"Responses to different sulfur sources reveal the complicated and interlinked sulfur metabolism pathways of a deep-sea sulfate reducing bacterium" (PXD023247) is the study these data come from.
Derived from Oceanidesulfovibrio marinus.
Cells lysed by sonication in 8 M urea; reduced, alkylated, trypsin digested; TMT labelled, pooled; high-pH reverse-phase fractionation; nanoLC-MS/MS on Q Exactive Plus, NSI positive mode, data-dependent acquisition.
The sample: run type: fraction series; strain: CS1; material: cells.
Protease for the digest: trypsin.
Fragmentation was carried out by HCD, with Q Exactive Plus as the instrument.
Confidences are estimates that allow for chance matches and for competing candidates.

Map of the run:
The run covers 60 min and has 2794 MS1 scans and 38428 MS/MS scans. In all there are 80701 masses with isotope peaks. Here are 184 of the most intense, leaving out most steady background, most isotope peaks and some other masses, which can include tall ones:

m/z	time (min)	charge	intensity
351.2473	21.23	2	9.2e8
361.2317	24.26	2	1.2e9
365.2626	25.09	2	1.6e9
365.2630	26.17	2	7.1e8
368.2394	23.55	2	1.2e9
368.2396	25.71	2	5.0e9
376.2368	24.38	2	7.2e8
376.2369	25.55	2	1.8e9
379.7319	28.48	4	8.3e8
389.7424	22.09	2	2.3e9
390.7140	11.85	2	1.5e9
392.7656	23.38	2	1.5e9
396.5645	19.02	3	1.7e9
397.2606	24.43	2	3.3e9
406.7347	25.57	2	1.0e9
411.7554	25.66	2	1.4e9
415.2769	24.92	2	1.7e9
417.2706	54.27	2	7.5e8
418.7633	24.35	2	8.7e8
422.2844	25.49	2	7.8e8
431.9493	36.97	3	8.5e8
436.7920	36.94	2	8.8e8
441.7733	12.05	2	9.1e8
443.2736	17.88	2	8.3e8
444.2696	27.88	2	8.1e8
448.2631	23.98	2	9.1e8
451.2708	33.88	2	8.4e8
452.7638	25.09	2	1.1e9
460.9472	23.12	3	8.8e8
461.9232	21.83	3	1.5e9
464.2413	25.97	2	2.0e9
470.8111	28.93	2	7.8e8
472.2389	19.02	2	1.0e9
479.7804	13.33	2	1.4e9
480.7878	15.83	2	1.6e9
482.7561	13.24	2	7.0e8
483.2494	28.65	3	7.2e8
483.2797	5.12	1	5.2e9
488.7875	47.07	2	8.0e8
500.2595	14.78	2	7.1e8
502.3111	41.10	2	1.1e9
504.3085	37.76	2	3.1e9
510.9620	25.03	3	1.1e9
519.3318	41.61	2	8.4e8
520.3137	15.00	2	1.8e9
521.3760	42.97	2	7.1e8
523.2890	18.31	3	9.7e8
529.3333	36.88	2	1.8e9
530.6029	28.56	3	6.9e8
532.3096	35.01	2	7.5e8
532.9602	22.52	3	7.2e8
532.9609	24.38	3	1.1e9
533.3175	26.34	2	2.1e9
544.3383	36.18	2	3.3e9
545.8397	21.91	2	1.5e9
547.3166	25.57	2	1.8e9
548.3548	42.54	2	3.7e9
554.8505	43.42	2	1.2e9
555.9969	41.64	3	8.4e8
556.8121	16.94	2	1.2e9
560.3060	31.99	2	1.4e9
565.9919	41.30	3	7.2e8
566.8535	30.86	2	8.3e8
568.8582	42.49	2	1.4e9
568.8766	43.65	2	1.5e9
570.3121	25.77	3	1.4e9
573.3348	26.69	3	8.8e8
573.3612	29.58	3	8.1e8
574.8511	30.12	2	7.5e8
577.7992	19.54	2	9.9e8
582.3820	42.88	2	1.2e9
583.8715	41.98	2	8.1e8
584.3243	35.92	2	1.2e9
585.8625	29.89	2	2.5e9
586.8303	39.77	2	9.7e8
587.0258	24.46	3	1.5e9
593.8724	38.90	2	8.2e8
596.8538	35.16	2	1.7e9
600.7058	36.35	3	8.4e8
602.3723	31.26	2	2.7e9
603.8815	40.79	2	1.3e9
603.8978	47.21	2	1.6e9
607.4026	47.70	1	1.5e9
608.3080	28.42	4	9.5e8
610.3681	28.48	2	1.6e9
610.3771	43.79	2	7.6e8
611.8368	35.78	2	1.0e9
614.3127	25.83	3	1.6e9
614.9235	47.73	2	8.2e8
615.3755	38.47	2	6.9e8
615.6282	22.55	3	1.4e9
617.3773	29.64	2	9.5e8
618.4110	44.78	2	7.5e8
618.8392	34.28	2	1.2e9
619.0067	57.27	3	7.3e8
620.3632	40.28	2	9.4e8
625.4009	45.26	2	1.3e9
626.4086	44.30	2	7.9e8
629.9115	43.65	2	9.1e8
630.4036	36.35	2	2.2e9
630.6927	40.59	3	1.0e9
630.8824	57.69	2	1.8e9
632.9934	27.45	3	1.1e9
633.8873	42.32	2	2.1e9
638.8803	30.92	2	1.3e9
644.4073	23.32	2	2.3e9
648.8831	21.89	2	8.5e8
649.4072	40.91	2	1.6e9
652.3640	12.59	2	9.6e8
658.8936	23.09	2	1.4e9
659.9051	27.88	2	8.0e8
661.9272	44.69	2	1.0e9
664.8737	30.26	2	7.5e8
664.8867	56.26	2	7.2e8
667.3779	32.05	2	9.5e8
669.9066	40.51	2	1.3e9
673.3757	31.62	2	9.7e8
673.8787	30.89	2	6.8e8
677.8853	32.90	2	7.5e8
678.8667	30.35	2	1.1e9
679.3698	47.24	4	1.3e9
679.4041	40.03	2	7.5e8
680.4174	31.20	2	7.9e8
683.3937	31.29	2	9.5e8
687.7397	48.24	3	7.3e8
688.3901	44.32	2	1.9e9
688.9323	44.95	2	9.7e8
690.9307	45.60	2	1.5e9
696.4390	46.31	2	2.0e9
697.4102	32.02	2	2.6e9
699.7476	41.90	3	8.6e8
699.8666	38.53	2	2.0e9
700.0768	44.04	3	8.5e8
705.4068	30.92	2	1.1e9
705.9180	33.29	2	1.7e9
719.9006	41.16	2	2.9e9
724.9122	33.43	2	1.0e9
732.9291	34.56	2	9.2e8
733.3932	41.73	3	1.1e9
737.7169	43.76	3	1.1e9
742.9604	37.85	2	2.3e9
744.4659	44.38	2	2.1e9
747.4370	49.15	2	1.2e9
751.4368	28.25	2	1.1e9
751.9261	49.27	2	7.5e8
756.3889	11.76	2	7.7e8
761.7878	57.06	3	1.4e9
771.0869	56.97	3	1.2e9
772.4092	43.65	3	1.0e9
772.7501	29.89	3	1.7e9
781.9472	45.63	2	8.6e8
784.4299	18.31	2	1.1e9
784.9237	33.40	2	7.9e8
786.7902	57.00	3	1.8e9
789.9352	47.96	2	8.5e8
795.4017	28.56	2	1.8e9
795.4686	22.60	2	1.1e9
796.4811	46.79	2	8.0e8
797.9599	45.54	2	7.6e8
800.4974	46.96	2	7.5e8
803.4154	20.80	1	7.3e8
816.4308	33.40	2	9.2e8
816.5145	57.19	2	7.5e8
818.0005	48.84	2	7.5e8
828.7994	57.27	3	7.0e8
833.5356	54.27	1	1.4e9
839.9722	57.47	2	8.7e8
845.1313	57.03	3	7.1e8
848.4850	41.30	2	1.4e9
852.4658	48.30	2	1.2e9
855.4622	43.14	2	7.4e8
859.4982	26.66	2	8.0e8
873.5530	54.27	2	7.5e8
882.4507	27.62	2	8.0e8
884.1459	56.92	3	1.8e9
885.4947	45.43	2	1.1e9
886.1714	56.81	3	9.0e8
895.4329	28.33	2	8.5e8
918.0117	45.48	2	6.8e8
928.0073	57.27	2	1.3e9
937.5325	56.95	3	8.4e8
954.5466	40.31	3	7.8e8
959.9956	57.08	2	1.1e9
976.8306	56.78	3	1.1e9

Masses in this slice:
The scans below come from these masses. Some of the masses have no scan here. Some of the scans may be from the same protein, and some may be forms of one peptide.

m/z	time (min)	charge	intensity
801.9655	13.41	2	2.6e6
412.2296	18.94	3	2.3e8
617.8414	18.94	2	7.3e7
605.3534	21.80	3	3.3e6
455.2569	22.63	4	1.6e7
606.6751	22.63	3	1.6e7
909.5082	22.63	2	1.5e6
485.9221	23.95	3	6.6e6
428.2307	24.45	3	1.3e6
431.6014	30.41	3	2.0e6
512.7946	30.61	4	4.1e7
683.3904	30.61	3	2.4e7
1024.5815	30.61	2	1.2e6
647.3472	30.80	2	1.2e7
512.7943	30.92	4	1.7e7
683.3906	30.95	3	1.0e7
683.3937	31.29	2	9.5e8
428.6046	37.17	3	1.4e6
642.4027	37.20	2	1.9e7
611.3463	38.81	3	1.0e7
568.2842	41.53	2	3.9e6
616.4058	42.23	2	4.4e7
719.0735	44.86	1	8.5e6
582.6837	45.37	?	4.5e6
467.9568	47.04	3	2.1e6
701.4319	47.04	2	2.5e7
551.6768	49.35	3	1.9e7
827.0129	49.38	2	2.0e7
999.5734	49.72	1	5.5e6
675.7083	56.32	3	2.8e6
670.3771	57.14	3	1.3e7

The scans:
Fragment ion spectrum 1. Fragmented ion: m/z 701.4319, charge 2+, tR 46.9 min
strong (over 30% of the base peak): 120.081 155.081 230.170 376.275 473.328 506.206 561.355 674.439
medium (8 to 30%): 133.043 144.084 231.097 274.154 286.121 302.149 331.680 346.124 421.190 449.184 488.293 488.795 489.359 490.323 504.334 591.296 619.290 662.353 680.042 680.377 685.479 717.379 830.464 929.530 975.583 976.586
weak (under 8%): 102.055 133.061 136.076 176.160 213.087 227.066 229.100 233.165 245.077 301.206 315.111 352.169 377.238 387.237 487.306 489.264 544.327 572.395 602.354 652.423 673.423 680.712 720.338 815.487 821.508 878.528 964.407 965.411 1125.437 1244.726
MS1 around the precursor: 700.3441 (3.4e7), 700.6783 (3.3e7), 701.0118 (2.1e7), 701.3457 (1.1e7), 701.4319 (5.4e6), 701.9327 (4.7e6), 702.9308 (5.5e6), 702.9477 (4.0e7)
Peptide: [+229.1629]-AGMLDLVPK[+229.1629]
Chance of being right: 99%
Competing matches: none found
Source protein: Thioredoxin domain-containing protein (E8L03_17265, A0ABX6NIV0)
Marked peaks:
- whole tag, 230.170
- b1, 301.206
- y1, 376.275
- y2, 473.328
- b3, 489.264
- y3, 572.395
- b4, 602.354
- y4, 685.479
- b5, 717.379
- b6, 830.464
- b7, 929.530

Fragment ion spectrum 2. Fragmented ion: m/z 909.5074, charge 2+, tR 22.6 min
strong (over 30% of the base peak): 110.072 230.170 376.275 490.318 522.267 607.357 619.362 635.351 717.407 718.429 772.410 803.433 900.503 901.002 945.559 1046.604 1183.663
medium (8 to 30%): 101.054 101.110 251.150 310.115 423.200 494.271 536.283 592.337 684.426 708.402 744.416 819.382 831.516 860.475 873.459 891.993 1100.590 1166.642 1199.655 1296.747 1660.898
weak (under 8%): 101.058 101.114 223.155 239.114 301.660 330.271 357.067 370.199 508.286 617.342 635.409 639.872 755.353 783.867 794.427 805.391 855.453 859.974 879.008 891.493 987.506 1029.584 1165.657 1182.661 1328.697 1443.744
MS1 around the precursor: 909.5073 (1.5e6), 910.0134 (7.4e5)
Peptide: VLGDHLHTNLVENK[+229.1629]
Chance of being right: 99%
Competing matches: none found
Source protein: Glutamine synthetase (DQK91_03950, A0A6P1ZJN8)
Marked peaks:
- imm H, 110.072
- int HL-CO, 223.155
- whole tag, 230.170
- int HT, 239.114
- int HL, 251.150
- int GDH, 310.115
- y1, 376.275
- int LGDH, 423.200
- y2, 490.318
- a5, 494.271
- b5, 522.267
- y8 2+, 592.337
- a6, 607.357
- b6-H2O, 617.342
- y3, 619.362
- b6, 635.351
- y9-H2O 2+, 639.872
- y10-H2O 2+, 708.402
- y10 2+, 717.407
- y4, 718.429
- a7, 744.416
- b7, 772.410
- y12-H2O 2+, 794.427
- y12 2+, 803.433
- y5, 831.516
- b8-H2O, 855.453
- y13 2+, 859.974
- y13 2+ M+1, 860.475
- b8, 873.459
- precursor-H2O 2+, 900.503
- precursor-NH3 2+, 901.002
- y6, 945.559
- b9, 987.506
- y7-NH3, 1029.584
- y7, 1046.604
- b10, 1100.590
- y8-H2O, 1165.657
- y8-NH3, 1166.642
- y8, 1183.663
- b11, 1199.655
- y9, 1296.747
- b12, 1328.697

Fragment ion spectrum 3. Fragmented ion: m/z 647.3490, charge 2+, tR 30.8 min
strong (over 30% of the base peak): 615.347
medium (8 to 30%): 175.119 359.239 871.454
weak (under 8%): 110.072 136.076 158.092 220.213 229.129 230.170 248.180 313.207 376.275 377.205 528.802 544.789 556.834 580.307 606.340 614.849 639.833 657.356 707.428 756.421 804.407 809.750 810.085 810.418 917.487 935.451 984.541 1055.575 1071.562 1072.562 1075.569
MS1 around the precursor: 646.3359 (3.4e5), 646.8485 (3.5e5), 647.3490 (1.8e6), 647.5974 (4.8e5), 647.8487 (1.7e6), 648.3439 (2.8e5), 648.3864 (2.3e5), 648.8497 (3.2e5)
Peptide: [+229.1629]-M[+15.9949]LC[+57.0215]AVDLAR
Chance of being right: 99%
Competing matches: none found
Source protein: Thioredoxin domain-containing protein (E8L03_17265, A0ABX6NIV0)
Marked peaks:
- y1-NH3, 158.092
- y1, 175.119
- y2-NH3, 229.129
- whole tag, 230.170
- y3, 359.239
- b1, 377.205
- precursor-CH4SO 2+, 615.347
- b4-CH4SO, 657.356
- b5-CH4SO, 756.421
- y7, 804.407
- b6-CH4SO, 871.454
- y8, 917.487
- b6, 935.451
- b7-CH4SO, 984.541
- b8-CH4SO, 1055.575

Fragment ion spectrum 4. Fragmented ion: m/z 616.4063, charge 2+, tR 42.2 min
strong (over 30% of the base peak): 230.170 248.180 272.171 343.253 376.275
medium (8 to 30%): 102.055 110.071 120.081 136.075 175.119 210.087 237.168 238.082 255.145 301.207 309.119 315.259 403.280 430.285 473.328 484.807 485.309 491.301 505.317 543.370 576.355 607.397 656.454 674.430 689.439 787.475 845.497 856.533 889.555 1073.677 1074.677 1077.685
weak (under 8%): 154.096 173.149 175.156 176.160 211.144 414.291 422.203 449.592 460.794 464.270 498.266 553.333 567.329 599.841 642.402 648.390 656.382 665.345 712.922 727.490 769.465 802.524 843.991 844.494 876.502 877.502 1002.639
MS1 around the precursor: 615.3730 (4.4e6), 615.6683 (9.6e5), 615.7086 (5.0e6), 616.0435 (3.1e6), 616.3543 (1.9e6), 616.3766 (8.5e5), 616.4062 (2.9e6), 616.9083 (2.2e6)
Peptide: [+229.1629]-ISLLAEK[+229.1629]
Chance of being right: 99%
Competing matches: none found
Source protein: Methyltransferase domain-containing protein (DQK91_11750, A0A6P1ZFQ4)
Marked peaks:
- imm E, 102.055
- whole tag, 230.170
- a1, 315.259
- b1, 343.253
- y1, 376.275
- b2, 430.285
- y2, 505.317
- b3, 543.370
- y3, 576.355
- precursor-H2O 2+, 607.397
- b4, 656.454
- y4, 689.439
- b5, 727.490
- y5, 802.524
- b6, 856.533
- y6, 889.555

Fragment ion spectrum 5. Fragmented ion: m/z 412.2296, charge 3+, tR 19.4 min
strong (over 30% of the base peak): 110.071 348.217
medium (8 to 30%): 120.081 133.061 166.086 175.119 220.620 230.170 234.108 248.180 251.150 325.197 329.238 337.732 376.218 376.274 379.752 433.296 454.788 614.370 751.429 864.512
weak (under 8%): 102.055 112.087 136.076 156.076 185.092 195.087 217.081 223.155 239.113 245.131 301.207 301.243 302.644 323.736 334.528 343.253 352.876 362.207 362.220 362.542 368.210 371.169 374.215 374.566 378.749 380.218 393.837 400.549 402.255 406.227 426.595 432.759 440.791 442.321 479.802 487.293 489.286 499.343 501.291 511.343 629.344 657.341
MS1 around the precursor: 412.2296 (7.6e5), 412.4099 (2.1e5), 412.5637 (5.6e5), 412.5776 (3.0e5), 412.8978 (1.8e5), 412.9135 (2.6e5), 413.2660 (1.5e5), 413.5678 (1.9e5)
Peptide: [+229.1629]-VLGDHLHTN
Chance of being right: 99%
Competing matches: none found
Source protein: Glutamine synthetase (DQK91_03950, A0A6P1ZJN8)
Marked peaks:
- imm H, 110.071
- y1, 133.061
- y2-NH3, 217.081
- int HL-CO, 223.155
- whole tag, 230.170
- y2, 234.108
- int HT, 239.113
- int HL, 251.150
- a1, 301.243
- y5-NH3 2+, 302.644
- b1, 329.238
- y3, 371.169
- b5 2+, 376.218
- precursor-H2O 3+, 406.227
- b6 2+, 432.759
- b2, 442.321
- b3, 499.343
- b7 2+, 501.291
- b4, 614.370
- b5, 751.429
- b6, 864.512

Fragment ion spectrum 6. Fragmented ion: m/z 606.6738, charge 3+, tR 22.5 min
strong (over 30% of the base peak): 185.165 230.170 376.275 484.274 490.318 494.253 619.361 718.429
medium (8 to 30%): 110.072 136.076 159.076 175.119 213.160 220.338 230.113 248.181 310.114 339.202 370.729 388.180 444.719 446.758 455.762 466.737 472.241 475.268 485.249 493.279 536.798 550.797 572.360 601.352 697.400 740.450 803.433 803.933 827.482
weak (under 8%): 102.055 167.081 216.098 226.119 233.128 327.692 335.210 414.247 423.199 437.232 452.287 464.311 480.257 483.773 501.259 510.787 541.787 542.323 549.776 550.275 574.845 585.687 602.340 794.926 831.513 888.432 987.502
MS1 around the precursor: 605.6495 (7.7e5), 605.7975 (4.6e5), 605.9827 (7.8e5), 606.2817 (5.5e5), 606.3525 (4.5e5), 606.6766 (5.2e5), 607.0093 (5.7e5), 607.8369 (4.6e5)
The same neutral mass as scan 2, in a different charge state and at about the same time. The peaks in common include that scan's b9, y1, y2, y3, y4, y5 and y12 2+.
Peptide: VLGDHLHTNLVENK[+229.1629]
Chance of being right: 99%
Competing matches: none found
Source protein: Glutamine synthetase (DQK91_03950, A0A6P1ZJN8)
Marked peaks:
- imm E, 102.055
- imm H, 110.072
- a2, 185.165
- b2, 213.160
- int TN, 216.098
- whole tag, 230.170
- int GDH, 310.114
- y1, 376.275
- int LGDH, 423.199
- b8 2+, 437.232
- b9-H2O 2+, 485.249
- y2, 490.318
- b9 2+, 494.253
- b10-H2O 2+, 541.787
- b10 2+, 550.797
- y3-H2O, 601.352
- y3-NH3, 602.340
- y3, 619.361
- y4, 718.429
- y12 2+, 803.433
- y12 2+ M+1, 803.933
- y5, 831.513
- b9, 987.502

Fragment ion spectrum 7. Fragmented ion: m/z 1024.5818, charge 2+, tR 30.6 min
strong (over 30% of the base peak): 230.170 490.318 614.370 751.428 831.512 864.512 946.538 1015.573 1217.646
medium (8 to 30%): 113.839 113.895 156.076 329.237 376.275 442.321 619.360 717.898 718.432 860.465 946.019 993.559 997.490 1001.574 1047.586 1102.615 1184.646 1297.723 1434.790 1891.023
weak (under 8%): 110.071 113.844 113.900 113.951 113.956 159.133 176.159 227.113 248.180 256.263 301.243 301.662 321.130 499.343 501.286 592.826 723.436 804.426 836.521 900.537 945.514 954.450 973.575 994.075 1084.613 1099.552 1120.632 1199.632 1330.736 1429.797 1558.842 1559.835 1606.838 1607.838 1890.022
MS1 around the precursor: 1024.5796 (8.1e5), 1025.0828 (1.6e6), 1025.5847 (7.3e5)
Relative to scan 2, this peptide measures about 230.15 Da heavier. Recurring here: that scan's y1, y2, y3, y4 and y5. Shifted by that mass: that scan's b9 to 1217.646, b10 to 1330.736, b11 to 1429.797, b12 to 1558.842.
Peptide: [+229.1629]-VLGDHLHTN[+0.9840]LVENK[+229.1629]
Chance of being right: 99%
Competing matches: none found
Source protein: Glutamine synthetase (DQK91_03950, A0A6P1ZJN8)
Marked peaks:
- imm H, 110.071
- whole tag, 230.170
- a1, 301.243
- b1, 329.237
- y1, 376.275
- b2, 442.321
- y2, 490.318
- b3, 499.343
- b7 2+, 501.286
- y8 2+, 592.826
- b4, 614.370
- y3, 619.360
- y10 2+, 717.898
- y4, 718.432
- a5, 723.436
- b5, 751.428
- y5, 831.512
- a6, 836.521
- y13 2+, 860.465
- b6, 864.512
- y6, 946.538
- a7, 973.575
- b7, 1001.574
- precursor-H2O 2+, 1015.573
- y7, 1047.586
- b8-H2O, 1084.613
- b8, 1102.615
- y8, 1184.646
- b9-H2O, 1199.632
- b9, 1217.646
- y9, 1297.723
- b10, 1330.736
- b11, 1429.797
- y10, 1434.790
- b12, 1558.842
- b12 M+1, 1559.835
- y12, 1606.838
- y12 M+1, 1607.838

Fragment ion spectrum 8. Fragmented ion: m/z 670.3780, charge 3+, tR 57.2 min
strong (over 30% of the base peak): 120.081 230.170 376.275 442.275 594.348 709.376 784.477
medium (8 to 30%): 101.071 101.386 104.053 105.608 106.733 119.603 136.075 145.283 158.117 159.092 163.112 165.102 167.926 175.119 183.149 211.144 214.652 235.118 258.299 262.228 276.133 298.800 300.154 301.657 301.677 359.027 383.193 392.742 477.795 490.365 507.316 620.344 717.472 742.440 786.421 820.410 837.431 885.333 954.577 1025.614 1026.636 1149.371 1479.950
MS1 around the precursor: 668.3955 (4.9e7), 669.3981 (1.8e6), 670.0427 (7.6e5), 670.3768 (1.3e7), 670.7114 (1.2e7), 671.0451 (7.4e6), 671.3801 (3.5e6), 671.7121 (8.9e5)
Peptide: [+229.1629]-LVDNLVAAFQDSMK[+229.1629]
Chance of being right: 99%
Competing matches: none found
Source protein: KAP NTPase domain-containing protein (E8L03_04875, A0ABX6NCH2)
Marked peaks:
- imm Q, 101.071
- imm M, 104.053
- imm F, 120.081
- whole tag, 230.170
- int FQ, 276.133
- y1, 376.275
- y2, 507.316
- y3, 594.348
- y4, 709.376
- b5, 784.477
- y5-NH3, 820.410
- y5, 837.431
- b7, 954.577
- b8, 1025.614

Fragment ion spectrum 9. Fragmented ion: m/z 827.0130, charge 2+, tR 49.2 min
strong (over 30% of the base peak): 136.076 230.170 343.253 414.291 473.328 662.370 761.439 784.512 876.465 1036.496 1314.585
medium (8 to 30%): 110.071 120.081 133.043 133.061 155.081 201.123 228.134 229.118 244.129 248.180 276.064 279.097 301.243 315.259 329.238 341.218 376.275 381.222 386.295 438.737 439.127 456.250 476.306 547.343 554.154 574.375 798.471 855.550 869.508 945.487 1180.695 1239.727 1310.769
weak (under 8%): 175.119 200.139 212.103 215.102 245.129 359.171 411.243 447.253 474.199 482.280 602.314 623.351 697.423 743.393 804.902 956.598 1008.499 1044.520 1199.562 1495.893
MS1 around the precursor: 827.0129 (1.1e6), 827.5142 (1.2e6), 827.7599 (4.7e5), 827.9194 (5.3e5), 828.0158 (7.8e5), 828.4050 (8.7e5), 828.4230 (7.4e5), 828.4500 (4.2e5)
Peptide: [+229.1629]-IAPWTAPLTPK[+229.1629]
Chance of being right: 99%
Competing matches: none found
Source protein: Thioredoxin domain-containing protein (E8L03_17265, A0ABX6NIV0)
Marked peaks:
- whole tag, 230.170
- a1, 315.259
- b1, 343.253
- int WTA, 359.171
- y1, 376.275
- a2, 386.295
- b2, 414.291
- y2, 473.328
- y3, 574.375
- b4, 697.423
- y5, 784.512
- b5, 798.471
- y6, 855.550
- b6, 869.508
- y7, 956.598
- b9, 1180.695
- y9, 1239.727
- y10, 1310.769

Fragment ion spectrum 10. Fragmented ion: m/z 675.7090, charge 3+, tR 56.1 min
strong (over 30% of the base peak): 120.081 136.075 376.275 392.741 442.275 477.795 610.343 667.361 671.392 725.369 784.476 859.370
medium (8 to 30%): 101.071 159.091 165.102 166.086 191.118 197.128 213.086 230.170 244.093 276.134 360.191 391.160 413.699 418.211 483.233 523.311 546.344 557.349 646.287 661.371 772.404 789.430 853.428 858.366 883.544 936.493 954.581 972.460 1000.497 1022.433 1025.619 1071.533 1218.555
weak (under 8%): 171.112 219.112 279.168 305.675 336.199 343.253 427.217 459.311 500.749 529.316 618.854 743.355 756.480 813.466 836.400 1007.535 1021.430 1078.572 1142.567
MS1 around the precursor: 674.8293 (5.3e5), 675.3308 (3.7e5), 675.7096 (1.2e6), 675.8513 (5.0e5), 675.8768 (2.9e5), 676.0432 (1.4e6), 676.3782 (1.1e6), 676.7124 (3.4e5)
Against scan 8, the neutral mass is about 15.99 Da heavier. Shared peaks include scan 8's b5, b7, b8 and y1. Moved by the same mass: scan 8's y2 to 523.311, y3 to 610.343, y4 to 725.369, y5 to 853.428.
Peptide: [+229.1629]-LVDNLVAAFQDSM[+15.9949]K[+229.1629]
Chance of being right: 99%
Competing matches: none found
Source protein: KAP NTPase domain-containing protein (E8L03_04875, A0ABX6NCH2)
Marked peaks:
- imm Q, 101.071
- imm F, 120.081
- int VA, 171.112
- int AF-CO, 191.118
- int AF, 219.112
- whole tag, 230.170
- int QD, 244.093
- int FQ, 276.134
- y3 2+, 305.675
- b1, 343.253
- y1, 376.275
- int FQD, 391.160
- y5-H2O 2+, 418.211
- y5 2+, 427.217
- y2-CH4SO, 459.311
- y6 2+, 500.749
- y2, 523.311
- y3-CH4SO, 546.344
- b3, 557.349
- y3, 610.343
- y4-CH4SO, 661.371
- b4, 671.392
- y4, 725.369
- a5, 756.480
- b5, 784.476
- y5-CH4SO, 789.430
- y5-NH3, 836.400
- y5, 853.428
- b6, 883.544
- y6-CH4SO, 936.493
- b7, 954.581
- y6, 1000.497
- y7-CH4SO, 1007.535
- b8, 1025.619
- y7, 1071.533
- y8-CH4SO, 1078.572
- y8, 1142.567

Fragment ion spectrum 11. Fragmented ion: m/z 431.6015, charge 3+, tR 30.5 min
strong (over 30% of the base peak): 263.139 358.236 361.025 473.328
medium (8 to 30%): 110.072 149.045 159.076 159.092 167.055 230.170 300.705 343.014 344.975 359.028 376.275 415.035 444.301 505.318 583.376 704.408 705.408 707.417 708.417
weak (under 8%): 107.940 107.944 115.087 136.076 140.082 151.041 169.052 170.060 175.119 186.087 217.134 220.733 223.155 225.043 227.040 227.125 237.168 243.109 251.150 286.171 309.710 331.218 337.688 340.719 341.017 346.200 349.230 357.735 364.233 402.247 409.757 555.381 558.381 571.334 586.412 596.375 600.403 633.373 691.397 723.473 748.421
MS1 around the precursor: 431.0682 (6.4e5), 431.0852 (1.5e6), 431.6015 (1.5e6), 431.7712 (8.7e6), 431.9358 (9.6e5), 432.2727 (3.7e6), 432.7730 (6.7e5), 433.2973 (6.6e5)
Peptide: TGANILHLPK[+229.1629]
Chance of being right: 85%
Competing matches: anything else, probability 15%
Source protein: Thioredoxin domain-containing protein (E8L03_17265, A0ABX6NIV0)
Marked peaks:
- imm H, 110.072
- b2, 159.076
- whole tag, 230.170
- y2 2+, 237.168
- y1, 376.275
- y2, 473.328
- y3, 586.412
- y9 2+, 596.375
- y4, 723.473

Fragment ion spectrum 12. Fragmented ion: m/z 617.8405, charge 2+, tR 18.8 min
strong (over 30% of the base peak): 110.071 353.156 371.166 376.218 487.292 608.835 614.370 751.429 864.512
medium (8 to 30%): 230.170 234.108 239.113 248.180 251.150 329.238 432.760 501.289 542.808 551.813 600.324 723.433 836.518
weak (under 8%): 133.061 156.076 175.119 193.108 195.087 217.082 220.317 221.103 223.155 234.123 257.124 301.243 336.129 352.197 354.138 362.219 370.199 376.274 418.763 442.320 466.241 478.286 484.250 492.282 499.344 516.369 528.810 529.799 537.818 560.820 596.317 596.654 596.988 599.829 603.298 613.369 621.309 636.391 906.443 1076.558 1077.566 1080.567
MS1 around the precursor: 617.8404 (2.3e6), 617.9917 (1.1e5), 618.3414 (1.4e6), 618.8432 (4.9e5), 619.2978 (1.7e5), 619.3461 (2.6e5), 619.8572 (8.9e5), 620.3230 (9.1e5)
Same neutral mass as scan 5, in a different charge state. Shared peaks include that scan's b5, b5 2+, b6, b6 2+, b7 2+, y1, y2 and y3.
Peptide: [+229.1629]-VLGDHLHTN
Chance of being right: 99%
Competing matches: none found
Source protein: Glutamine synthetase (DQK91_03950, A0A6P1ZJN8)
Marked peaks:
- imm H, 110.071
- y1, 133.061
- y2-NH3, 217.082
- int HT-H2O, 221.103
- int HL-CO, 223.155
- whole tag, 230.170
- y2, 234.108
- int HT, 239.113
- int HL, 251.150
- a1, 301.243
- b1, 329.238
- int LHT, 352.197
- y3-H2O, 353.156
- y3-NH3, 354.138
- y3, 371.166
- b5 2+, 376.218
- b6 2+, 432.760
- b2, 442.320
- y4-H2O, 466.241
- y4, 484.250
- b7-H2O 2+, 492.282
- b3, 499.344
- b7 2+, 501.289
- b8-H2O 2+, 542.808
- b8 2+, 551.813
- y5-H2O, 603.298
- precursor-H2O 2+, 608.835
- b4, 614.370
- y5, 621.309
- a5, 723.433
- b5, 751.429
- a6, 836.518
- b6, 864.512
- y8, 906.443

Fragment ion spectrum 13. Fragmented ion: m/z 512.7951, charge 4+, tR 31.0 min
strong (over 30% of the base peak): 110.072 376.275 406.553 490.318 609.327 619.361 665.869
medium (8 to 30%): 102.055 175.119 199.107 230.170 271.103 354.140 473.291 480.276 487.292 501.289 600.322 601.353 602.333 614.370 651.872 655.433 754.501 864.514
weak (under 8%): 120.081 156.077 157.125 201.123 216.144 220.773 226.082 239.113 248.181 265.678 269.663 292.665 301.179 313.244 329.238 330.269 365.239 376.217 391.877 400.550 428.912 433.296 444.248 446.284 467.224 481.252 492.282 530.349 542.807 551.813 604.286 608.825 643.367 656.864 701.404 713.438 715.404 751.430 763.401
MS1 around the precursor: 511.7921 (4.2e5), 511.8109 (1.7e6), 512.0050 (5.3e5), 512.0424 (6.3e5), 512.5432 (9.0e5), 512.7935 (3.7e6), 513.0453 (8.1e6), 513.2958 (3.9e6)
Same neutral mass as scan 7, at another charge and at about the same time. The peaks in common include that scan's b1, b4, b5, b6, b7 2+, y1, y2 and y3.
Peptide: [+229.1629]-VLGDHLHTN[+0.9840]LVENK[+229.1629]
Chance of being right: 98%
Competing matches: none found
Source protein: Glutamine synthetase (DQK91_03950, A0A6P1ZJN8)
Marked peaks:
- imm E, 102.055
- imm H, 110.072
- whole tag, 230.170
- int HT, 239.113
- y3-H2O 2+, 301.179
- b1, 329.238
- int HTN[+0.9840], 354.140
- b5 2+, 376.217
- y1, 376.275
- b9 3+, 406.553
- b10 3+, 444.248
- int LHTN[+0.9840], 467.224
- y2-NH3, 473.291
- y2, 490.318
- b7-H2O 2+, 492.282
- b7 2+, 501.289
- b8-H2O 2+, 542.807
- b8 2+, 551.813
- b9-H2O 2+, 600.322
- y3-H2O, 601.353
- y3-NH3, 602.333
- b9 2+, 609.327
- b4, 614.370
- y3, 619.361
- b10-H2O 2+, 656.864
- b10 2+, 665.869
- y4-NH3, 701.404
- b11 2+, 715.404
- b5, 751.430
- b6, 864.514

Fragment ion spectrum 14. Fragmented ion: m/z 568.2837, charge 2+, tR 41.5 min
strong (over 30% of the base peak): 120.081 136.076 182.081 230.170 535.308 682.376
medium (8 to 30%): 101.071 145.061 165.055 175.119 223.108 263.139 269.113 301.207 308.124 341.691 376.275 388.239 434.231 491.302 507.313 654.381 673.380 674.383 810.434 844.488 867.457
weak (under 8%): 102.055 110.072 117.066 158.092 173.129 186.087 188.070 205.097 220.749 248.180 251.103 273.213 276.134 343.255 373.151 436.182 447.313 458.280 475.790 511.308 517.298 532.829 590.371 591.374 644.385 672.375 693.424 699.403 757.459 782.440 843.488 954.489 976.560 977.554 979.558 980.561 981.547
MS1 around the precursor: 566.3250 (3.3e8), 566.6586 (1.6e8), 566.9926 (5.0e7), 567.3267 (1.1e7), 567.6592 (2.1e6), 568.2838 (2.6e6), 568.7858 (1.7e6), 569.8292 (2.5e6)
Peptide: [+229.1629]-ASFFQGSY
Chance of being right: 99%
Competing matches: none found
Source protein: Ribosomal RNA small subunit methyltransferase H (rsmH, A0ABX6NKR9)
Marked peaks:
- imm Q, 101.071
- int GS-CO, 117.066
- imm F, 120.081
- imm Y, 136.076
- int GS, 145.061
- int QG-CO, 158.092
- y1, 182.081
- int QG, 186.087
- whole tag, 230.170
- y2-H2O, 251.103
- y2, 269.113
- a1, 273.213
- int FQ, 276.134
- b1, 301.207
- y3-H2O, 308.124
- b2, 388.239
- y4-H2O, 436.182
- a3, 507.313
- b3-H2O, 517.298
- b3, 535.308
- a4, 654.381
- b4, 682.376
- a5, 782.440
- b5, 810.434
- b6, 867.457
- b7, 954.489

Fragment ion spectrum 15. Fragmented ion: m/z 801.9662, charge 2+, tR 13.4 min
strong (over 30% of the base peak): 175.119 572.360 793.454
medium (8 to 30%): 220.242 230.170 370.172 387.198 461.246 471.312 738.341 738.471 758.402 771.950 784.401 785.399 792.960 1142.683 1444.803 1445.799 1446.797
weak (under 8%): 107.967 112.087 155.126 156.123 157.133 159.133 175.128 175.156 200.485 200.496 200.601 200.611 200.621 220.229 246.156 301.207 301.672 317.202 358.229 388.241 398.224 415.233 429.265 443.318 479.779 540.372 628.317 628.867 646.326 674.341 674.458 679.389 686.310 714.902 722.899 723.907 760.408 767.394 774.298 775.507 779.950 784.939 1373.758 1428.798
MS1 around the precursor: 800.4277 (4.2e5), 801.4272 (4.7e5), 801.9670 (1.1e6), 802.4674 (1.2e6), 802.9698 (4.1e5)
Peptide: [+229.1629]-SK[+229.1629]EPIENTAR
Chance of being right: 60%
Competing matches: anything else, probability 40%
Source protein: Ribosomal RNA small subunit methyltransferase H (rsmH, A0ABX6NKR9), if the peptide is right
Marked peaks:
- imm R-NH3, 112.087
- y1, 175.119
- whole tag, 230.170
- y2, 246.156
- b1, 317.202
- y4, 461.246
- b7 2+, 628.867
- b2, 674.458
- b8 2+, 679.389
- b9 2+, 714.902
- a3, 775.507
- precursor-H2O 2+, 792.960
- precursor-NH3 2+, 793.454
- b6, 1142.683
- b9, 1428.798

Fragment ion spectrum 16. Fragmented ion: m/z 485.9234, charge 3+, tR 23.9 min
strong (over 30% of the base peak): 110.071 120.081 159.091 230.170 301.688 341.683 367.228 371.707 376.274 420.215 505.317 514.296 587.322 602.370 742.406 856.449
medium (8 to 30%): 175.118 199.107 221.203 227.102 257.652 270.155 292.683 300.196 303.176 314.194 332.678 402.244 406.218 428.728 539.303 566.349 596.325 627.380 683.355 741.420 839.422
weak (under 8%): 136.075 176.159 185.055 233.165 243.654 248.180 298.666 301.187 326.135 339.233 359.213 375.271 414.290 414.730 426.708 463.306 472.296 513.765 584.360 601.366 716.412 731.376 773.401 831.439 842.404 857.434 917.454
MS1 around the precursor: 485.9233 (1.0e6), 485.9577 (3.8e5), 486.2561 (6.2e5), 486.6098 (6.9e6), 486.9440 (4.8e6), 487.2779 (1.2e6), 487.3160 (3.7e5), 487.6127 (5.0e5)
Peptide: [+229.1629]-ELDWSGHVQR
Chance of being right: 99%
Competing matches: none found
Source protein: Methyltransferase domain-containing protein (DQK91_11750, A0A6P1ZFQ4)
Marked peaks:
- imm H, 110.071
- imm W, 159.091
- y1, 175.118
- whole tag, 230.170
- y4 2+, 270.155
- y5 2+, 298.666
- y2, 303.176
- b1, 359.213
- y3, 402.244
- y7-NH3 2+, 426.708
- b2, 472.296
- y4, 539.303
- b3, 587.322
- y5, 596.325
- y6, 683.355
- b4, 773.401
- b6, 917.454
Probable second peptide in the scan: [+229.1629]-HFLDNPEK[+229.1629]/3 at m/z 486.61, with y1 376.274, y2 505.317, b2 514.296, y3 602.370, b3 627.380, y4 716.412, b4 742.406, y5 831.439, b5 856.449

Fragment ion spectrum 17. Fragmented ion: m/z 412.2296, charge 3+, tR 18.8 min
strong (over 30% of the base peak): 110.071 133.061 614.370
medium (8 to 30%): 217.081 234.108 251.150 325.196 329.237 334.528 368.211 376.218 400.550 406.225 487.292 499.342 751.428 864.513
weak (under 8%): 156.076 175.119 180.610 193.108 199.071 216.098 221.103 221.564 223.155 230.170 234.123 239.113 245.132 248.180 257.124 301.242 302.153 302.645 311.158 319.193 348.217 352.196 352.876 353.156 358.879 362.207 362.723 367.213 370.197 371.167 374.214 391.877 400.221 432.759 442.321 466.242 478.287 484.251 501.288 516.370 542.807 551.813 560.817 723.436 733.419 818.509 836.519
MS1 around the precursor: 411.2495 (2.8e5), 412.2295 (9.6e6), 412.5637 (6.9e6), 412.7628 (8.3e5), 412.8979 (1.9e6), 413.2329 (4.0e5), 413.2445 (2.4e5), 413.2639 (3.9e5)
The same precursor as scan 5. Shared peaks include scan 5's b5, b5 2+, b6, b6 2+, b7 2+, y1, y2 and y3.
Peptide: [+229.1629]-VLGDHLHTN
Chance of being right: 99%
Competing matches: none found
Source protein: Glutamine synthetase (DQK91_03950, A0A6P1ZJN8)
Marked peaks:
- imm H, 110.071
- y1, 133.061
- y2-H2O, 216.098
- y2-NH3, 217.081
- int HT-H2O, 221.103
- int HL-CO, 223.155
- whole tag, 230.170
- y2, 234.108
- int HT, 239.113
- int HL, 251.150
- a1, 301.242
- y5-H2O 2+, 302.153
- y5-NH3 2+, 302.645
- y5 2+, 311.158
- b1, 329.237
- int LHT, 352.196
- y3-H2O, 353.156
- b5-H2O 2+, 367.213
- y3, 371.167
- b5 2+, 376.218
- precursor-H2O 3+, 406.225
- b6 2+, 432.759
- b2, 442.321
- y4-H2O, 466.242
- y4, 484.251
- b3, 499.342
- b7 2+, 501.288
- b8-H2O 2+, 542.807
- b8 2+, 551.813
- b4, 614.370
- a5, 723.436
- b5-H2O, 733.419
- b5, 751.428
- a6, 836.519
- b6, 864.513

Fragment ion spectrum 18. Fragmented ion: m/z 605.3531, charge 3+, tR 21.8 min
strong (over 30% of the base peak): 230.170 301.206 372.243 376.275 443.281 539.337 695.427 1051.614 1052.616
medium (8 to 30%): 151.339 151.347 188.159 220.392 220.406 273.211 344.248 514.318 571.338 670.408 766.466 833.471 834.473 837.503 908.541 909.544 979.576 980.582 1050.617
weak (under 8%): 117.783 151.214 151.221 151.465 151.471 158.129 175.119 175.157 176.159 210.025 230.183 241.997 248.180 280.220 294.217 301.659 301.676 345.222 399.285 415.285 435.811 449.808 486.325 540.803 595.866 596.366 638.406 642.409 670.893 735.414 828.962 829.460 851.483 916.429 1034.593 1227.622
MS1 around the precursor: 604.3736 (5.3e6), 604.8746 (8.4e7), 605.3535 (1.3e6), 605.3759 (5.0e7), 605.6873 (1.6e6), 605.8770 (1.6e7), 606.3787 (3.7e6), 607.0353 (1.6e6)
Peptide: [+229.1629]-K[+229.1629]PLTPSEEEVAR
Chance of being right: 90%
Competing matches: none found
Source protein: Ribosomal RNA small subunit methyltransferase H (rsmH, A0ABX6NKR9)
Marked peaks:
- y1, 175.119
- whole tag, 230.170
- b1 2+, 294.217
- y3, 345.222
- b3 2+, 399.285
- b4 2+, 449.808
- b8 2+, 670.893
- b9 2+, 735.414
- y8, 916.429
- y11, 1227.622
Probable second peptide in the scan: [+229.1629]-AAAAGVYK[+229.1629]/2 at m/z 604.87, with b2 372.243, y1 376.275, b3 443.281, b4 514.318, y2 539.337, b5 571.338, y3 638.406, b6 670.408, y4 695.427, y5 766.466, b7 833.471, y6 837.503, y7 908.541

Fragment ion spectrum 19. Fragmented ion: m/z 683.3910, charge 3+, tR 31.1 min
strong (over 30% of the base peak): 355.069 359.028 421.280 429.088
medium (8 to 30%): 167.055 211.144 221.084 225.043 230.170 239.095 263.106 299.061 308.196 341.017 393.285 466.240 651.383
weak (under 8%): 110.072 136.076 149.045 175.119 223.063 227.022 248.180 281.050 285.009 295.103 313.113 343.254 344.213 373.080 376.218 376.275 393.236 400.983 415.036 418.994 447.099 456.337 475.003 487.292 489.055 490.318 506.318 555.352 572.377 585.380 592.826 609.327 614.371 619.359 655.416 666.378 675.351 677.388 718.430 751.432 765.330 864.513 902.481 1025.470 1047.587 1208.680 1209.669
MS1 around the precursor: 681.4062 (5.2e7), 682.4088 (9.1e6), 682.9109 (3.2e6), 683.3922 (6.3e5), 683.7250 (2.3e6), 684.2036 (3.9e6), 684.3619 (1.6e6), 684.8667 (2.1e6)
The same neutral mass as scan 13, in a different charge state and at about the same time. Shared peaks include scan 13's b4, b5, b5 2+, b6, b9 2+, y1, y2 and y3.
Peptide: [+229.1629]-VLGDHLHTN[+0.9840]LVENK[+229.1629]
Chance of being right: 85%
Competing matches: anything else, probability 15%
Source protein: Glutamine synthetase (DQK91_03950, A0A6P1ZJN8)
Marked peaks:
- imm H, 110.072
- whole tag, 230.170
- b5 2+, 376.218
- y1, 376.275
- y2, 490.318
- y8 2+, 592.826
- b9 2+, 609.327
- b4, 614.371
- y3, 619.359
- precursor-H2O 3+, 677.388
- y4, 718.430
- b5, 751.432
- b6, 864.513
- y7, 1047.587

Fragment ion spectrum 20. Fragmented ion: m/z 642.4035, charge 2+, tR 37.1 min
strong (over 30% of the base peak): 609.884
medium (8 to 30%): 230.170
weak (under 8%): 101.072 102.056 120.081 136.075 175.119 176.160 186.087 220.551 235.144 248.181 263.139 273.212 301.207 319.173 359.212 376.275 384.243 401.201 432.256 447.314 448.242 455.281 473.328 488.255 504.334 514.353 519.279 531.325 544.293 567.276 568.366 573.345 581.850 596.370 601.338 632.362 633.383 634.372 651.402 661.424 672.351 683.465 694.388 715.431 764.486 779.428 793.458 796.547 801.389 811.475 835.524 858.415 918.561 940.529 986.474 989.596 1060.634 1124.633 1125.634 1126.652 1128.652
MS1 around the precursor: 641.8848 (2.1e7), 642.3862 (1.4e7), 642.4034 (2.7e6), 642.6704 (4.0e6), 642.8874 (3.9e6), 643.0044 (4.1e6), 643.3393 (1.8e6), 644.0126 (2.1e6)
Peptide: [+229.1629]-EELPLPK[+229.1629]
Chance of being right: 90%
Competing matches: none found
Source protein: KAP NTPase domain-containing protein (E8L03_04875, A0ABX6NCH2)
Marked peaks:
- imm E, 102.056
- whole tag, 230.170
- b1, 359.212
- y1, 376.275
- y2, 473.328
- b2, 488.255
- a3, 573.345
- b3, 601.338
- y4, 683.465
- b5-H2O, 793.458
- y5, 796.547
- b5, 811.475
Probable second peptide in the scan: [+229.1629]-AM[+15.9949]AIFGAK[+229.1629]/2 at m/z 641.88, with y2 447.314, b2 448.242, y3 504.334, b3 519.279, b4 632.362, y4 651.402, y5 764.486, b5 779.428, y6 835.524

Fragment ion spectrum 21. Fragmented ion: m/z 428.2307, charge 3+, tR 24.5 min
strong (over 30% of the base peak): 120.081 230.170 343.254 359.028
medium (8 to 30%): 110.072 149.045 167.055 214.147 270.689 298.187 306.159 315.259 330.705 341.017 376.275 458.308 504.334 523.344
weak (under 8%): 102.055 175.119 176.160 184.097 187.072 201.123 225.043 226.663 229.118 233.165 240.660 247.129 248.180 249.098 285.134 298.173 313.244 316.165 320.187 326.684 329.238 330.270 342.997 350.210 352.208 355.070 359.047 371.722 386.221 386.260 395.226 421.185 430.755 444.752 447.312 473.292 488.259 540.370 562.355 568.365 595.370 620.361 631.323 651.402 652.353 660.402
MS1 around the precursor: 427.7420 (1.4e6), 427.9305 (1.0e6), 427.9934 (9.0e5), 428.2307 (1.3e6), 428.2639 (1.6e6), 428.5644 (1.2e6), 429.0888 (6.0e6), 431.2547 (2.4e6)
Peptide: [+229.1629]-LHDGPLDMR
Chance of being right: 99%
Competing matches: none found
Source protein: Ribosomal RNA small subunit methyltransferase H (rsmH, A0ABX6NKR9)
Marked peaks:
- imm H, 110.072
- y1, 175.119
- whole tag, 230.170
- b2 2+, 240.660
- b3 2+, 298.173
- y2, 306.159
- a1, 315.259
- y5 2+, 316.165
- b4 2+, 326.684
- b1, 343.254
- y3, 421.185
- y5, 631.323

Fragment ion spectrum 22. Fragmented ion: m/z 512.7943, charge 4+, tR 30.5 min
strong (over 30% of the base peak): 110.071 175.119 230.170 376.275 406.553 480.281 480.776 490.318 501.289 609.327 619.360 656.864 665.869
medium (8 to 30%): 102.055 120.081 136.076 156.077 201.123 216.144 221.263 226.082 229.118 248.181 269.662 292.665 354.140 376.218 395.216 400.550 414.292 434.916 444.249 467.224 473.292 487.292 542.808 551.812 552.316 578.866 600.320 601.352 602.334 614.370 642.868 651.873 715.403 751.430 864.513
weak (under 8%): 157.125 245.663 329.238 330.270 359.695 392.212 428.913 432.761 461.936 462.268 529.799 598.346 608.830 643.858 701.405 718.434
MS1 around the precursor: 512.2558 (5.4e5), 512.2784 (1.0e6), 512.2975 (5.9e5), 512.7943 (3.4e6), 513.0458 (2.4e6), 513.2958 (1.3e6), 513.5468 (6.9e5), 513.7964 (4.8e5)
The same neutral mass as scan 7, at another charge and at about the same time. Recurring here: that scan's b4, b5, b6, b7 2+, y1, y2, y3 and y4.
Peptide: [+229.1629]-VLGDHLHTN[+0.9840]LVENK[+229.1629]
Chance of being right: 98%
Competing matches: none found
Source protein: Glutamine synthetase (DQK91_03950, A0A6P1ZJN8)
Marked peaks:
- imm E, 102.055
- imm H, 110.071
- int N[+0.9840]L-CO, 201.123
- int N[+0.9840]L, 229.118
- whole tag, 230.170
- y2 2+, 245.663
- b1, 329.238
- int HTN[+0.9840], 354.140
- b5 2+, 376.218
- y1, 376.275
- b9 3+, 406.553
- b6 2+, 432.761
- b10 3+, 444.249
- int LHTN[+0.9840], 467.224
- y2-NH3, 473.292
- y2, 490.318
- b7 2+, 501.289
- b8-H2O 2+, 542.808
- b8 2+, 551.812
- b8 2+ M+1, 552.316
- b9-H2O 2+, 600.320
- y3-H2O, 601.352
- y3-NH3, 602.334
- b9 2+, 609.327
- b4, 614.370
- y3, 619.360
- b10-H2O 2+, 656.864
- b10 2+, 665.869
- y4-NH3, 701.405
- b11 2+, 715.403
- y4, 718.434
- b5, 751.430
- b6, 864.513

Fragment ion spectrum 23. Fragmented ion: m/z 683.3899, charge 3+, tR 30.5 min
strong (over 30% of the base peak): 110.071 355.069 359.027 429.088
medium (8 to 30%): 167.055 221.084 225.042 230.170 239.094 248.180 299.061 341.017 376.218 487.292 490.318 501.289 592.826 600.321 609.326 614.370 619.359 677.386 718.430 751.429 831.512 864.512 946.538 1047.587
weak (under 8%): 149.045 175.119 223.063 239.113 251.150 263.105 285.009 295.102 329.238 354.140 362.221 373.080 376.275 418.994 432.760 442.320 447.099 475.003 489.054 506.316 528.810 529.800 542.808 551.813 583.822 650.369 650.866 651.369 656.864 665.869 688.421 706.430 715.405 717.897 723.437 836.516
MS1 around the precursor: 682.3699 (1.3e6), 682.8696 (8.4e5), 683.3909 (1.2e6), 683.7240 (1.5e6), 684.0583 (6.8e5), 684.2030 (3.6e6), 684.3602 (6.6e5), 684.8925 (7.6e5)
Same neutral mass as scan 22, at another charge and at about the same time. Recurring here: that scan's b8 2+, b9 2+, b10 2+, b11 2+, y1, y2, y3 and y4.
Peptide: [+229.1629]-VLGDHLHTN[+0.9840]LVENK[+229.1629]
Chance of being right: 99%
Competing matches: none found
Source protein: Glutamine synthetase (DQK91_03950, A0A6P1ZJN8)
Marked peaks:
- imm H, 110.071
- whole tag, 230.170
- int HT, 239.113
- int HL, 251.150
- b1, 329.238
- int HTN[+0.9840], 354.140
- b5 2+, 376.218
- y1, 376.275
- b6 2+, 432.760
- b2, 442.320
- y2, 490.318
- b7 2+, 501.289
- b8-H2O 2+, 542.808
- b8 2+, 551.813
- y8-H2O 2+, 583.822
- y8 2+, 592.826
- b9-H2O 2+, 600.321
- b9 2+, 609.326
- b4, 614.370
- y3, 619.359
- b10-H2O 2+, 656.864
- b10 2+, 665.869
- precursor-H2O 3+, 677.386
- b11 2+, 715.405
- y10 2+, 717.897
- y4, 718.430
- a5, 723.437
- b5, 751.429
- y5, 831.512
- a6, 836.516
- b6, 864.512
- y6, 946.538
- y7, 1047.587

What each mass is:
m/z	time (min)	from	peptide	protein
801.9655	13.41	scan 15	[+229.1629]-SK[+229.1629]EPIENTAR (uncertain)	rsmH, if the peptide is right
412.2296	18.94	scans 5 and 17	[+229.1629]-VLGDHLHTN	Glutamine synthetase (A0A6P1ZJN8)
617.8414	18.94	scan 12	[+229.1629]-VLGDHLHTN	Glutamine synthetase (A0A6P1ZJN8)
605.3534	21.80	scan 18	[+229.1629]-K[+229.1629]PLTPSEEEVAR	rsmH
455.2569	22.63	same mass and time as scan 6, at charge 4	VLGDHLHTNLVENK[+229.1629]	Glutamine synthetase (A0A6P1ZJN8)
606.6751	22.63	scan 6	VLGDHLHTNLVENK[+229.1629]	Glutamine synthetase (A0A6P1ZJN8)
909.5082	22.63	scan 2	VLGDHLHTNLVENK[+229.1629]	Glutamine synthetase (A0A6P1ZJN8)
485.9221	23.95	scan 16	[+229.1629]-ELDWSGHVQR	Methyltransferase domain-containing protein (A0A6P1ZFQ4)
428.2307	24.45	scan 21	[+229.1629]-LHDGPLDMR	rsmH
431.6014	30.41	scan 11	TGANILHLPK[+229.1629]	Thioredoxin domain-containing protein (A0ABX6NIV0)
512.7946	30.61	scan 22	[+229.1629]-VLGDHLHTN[+0.9840]LVENK[+229.1629]	Glutamine synthetase (A0A6P1ZJN8)
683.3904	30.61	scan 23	[+229.1629]-VLGDHLHTN[+0.9840]LVENK[+229.1629]	Glutamine synthetase (A0A6P1ZJN8)
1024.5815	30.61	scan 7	[+229.1629]-VLGDHLHTN[+0.9840]LVENK[+229.1629]	Glutamine synthetase (A0A6P1ZJN8)
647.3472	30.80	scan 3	[+229.1629]-M[+15.9949]LC[+57.0215]AVDLAR	Thioredoxin domain-containing protein (A0ABX6NIV0)
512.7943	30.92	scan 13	[+229.1629]-VLGDHLHTN[+0.9840]LVENK[+229.1629]	Glutamine synthetase (A0A6P1ZJN8)
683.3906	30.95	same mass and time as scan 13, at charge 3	[+229.1629]-VLGDHLHTN[+0.9840]LVENK[+229.1629]	Glutamine synthetase (A0A6P1ZJN8)
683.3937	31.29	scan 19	[+229.1629]-VLGDHLHTN[+0.9840]LVENK[+229.1629]	Glutamine synthetase (A0A6P1ZJN8)
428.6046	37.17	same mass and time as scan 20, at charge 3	[+229.1629]-EELPLPK[+229.1629]	KAP NTPase domain-containing protein (A0ABX6NCH2)
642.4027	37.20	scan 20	[+229.1629]-EELPLPK[+229.1629]	KAP NTPase domain-containing protein (A0ABX6NCH2)
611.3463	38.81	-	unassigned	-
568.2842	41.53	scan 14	[+229.1629]-ASFFQGSY	rsmH
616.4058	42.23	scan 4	[+229.1629]-ISLLAEK[+229.1629]	Methyltransferase domain-containing protein (A0A6P1ZFQ4)
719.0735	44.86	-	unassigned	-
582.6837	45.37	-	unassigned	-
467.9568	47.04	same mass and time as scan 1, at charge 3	[+229.1629]-AGMLDLVPK[+229.1629]	Thioredoxin domain-containing protein (A0ABX6NIV0)
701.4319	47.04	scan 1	[+229.1629]-AGMLDLVPK[+229.1629]	Thioredoxin domain-containing protein (A0ABX6NIV0)
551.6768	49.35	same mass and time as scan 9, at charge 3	[+229.1629]-IAPWTAPLTPK[+229.1629]	Thioredoxin domain-containing protein (A0ABX6NIV0)
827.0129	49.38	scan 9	[+229.1629]-IAPWTAPLTPK[+229.1629]	Thioredoxin domain-containing protein (A0ABX6NIV0)
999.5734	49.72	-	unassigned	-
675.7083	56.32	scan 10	[+229.1629]-LVDNLVAAFQDSM[+15.9949]K[+229.1629]	KAP NTPase domain-containing protein (A0ABX6NCH2)
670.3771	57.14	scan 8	[+229.1629]-LVDNLVAAFQDSMK[+229.1629]	KAP NTPase domain-containing protein (A0ABX6NCH2)

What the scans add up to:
- Scans 1, 3, 9 and 11: 4 peptides of Thioredoxin domain-containing protein (E8L03_17265, A0ABX6NIV0). These scans cover residues 134-142, 373-382, 601-609 and 653-663 of its 696 residues.
- Scans 2, 5, 6, 7, 12, 13, 17, 19, 22 and 23: 2 peptides of Glutamine synthetase (DQK91_03950, A0A6P1ZJN8). These scans cover residues 412-425 of its 448 residues.
- Scans 4 and 16: 2 peptides of Methyltransferase domain-containing protein (DQK91_11750, A0A6P1ZFQ4). These scans cover residues 216-225 and 239-245 of its 246 residues.
- Scans 8, 10 and 20: 2 peptides of KAP NTPase domain-containing protein (E8L03_04875, A0ABX6NCH2). These scans cover residues 346-352 and 415-428 of its 600 residues.
- Scans 14, 18 and 21: 3 peptides of Ribosomal RNA small subunit methyltransferase H (rsmH, A0ABX6NKR9). These scans cover residues 86-93, 132-140 and 300-311 of its 330 residues. Scan 15 may belong here too.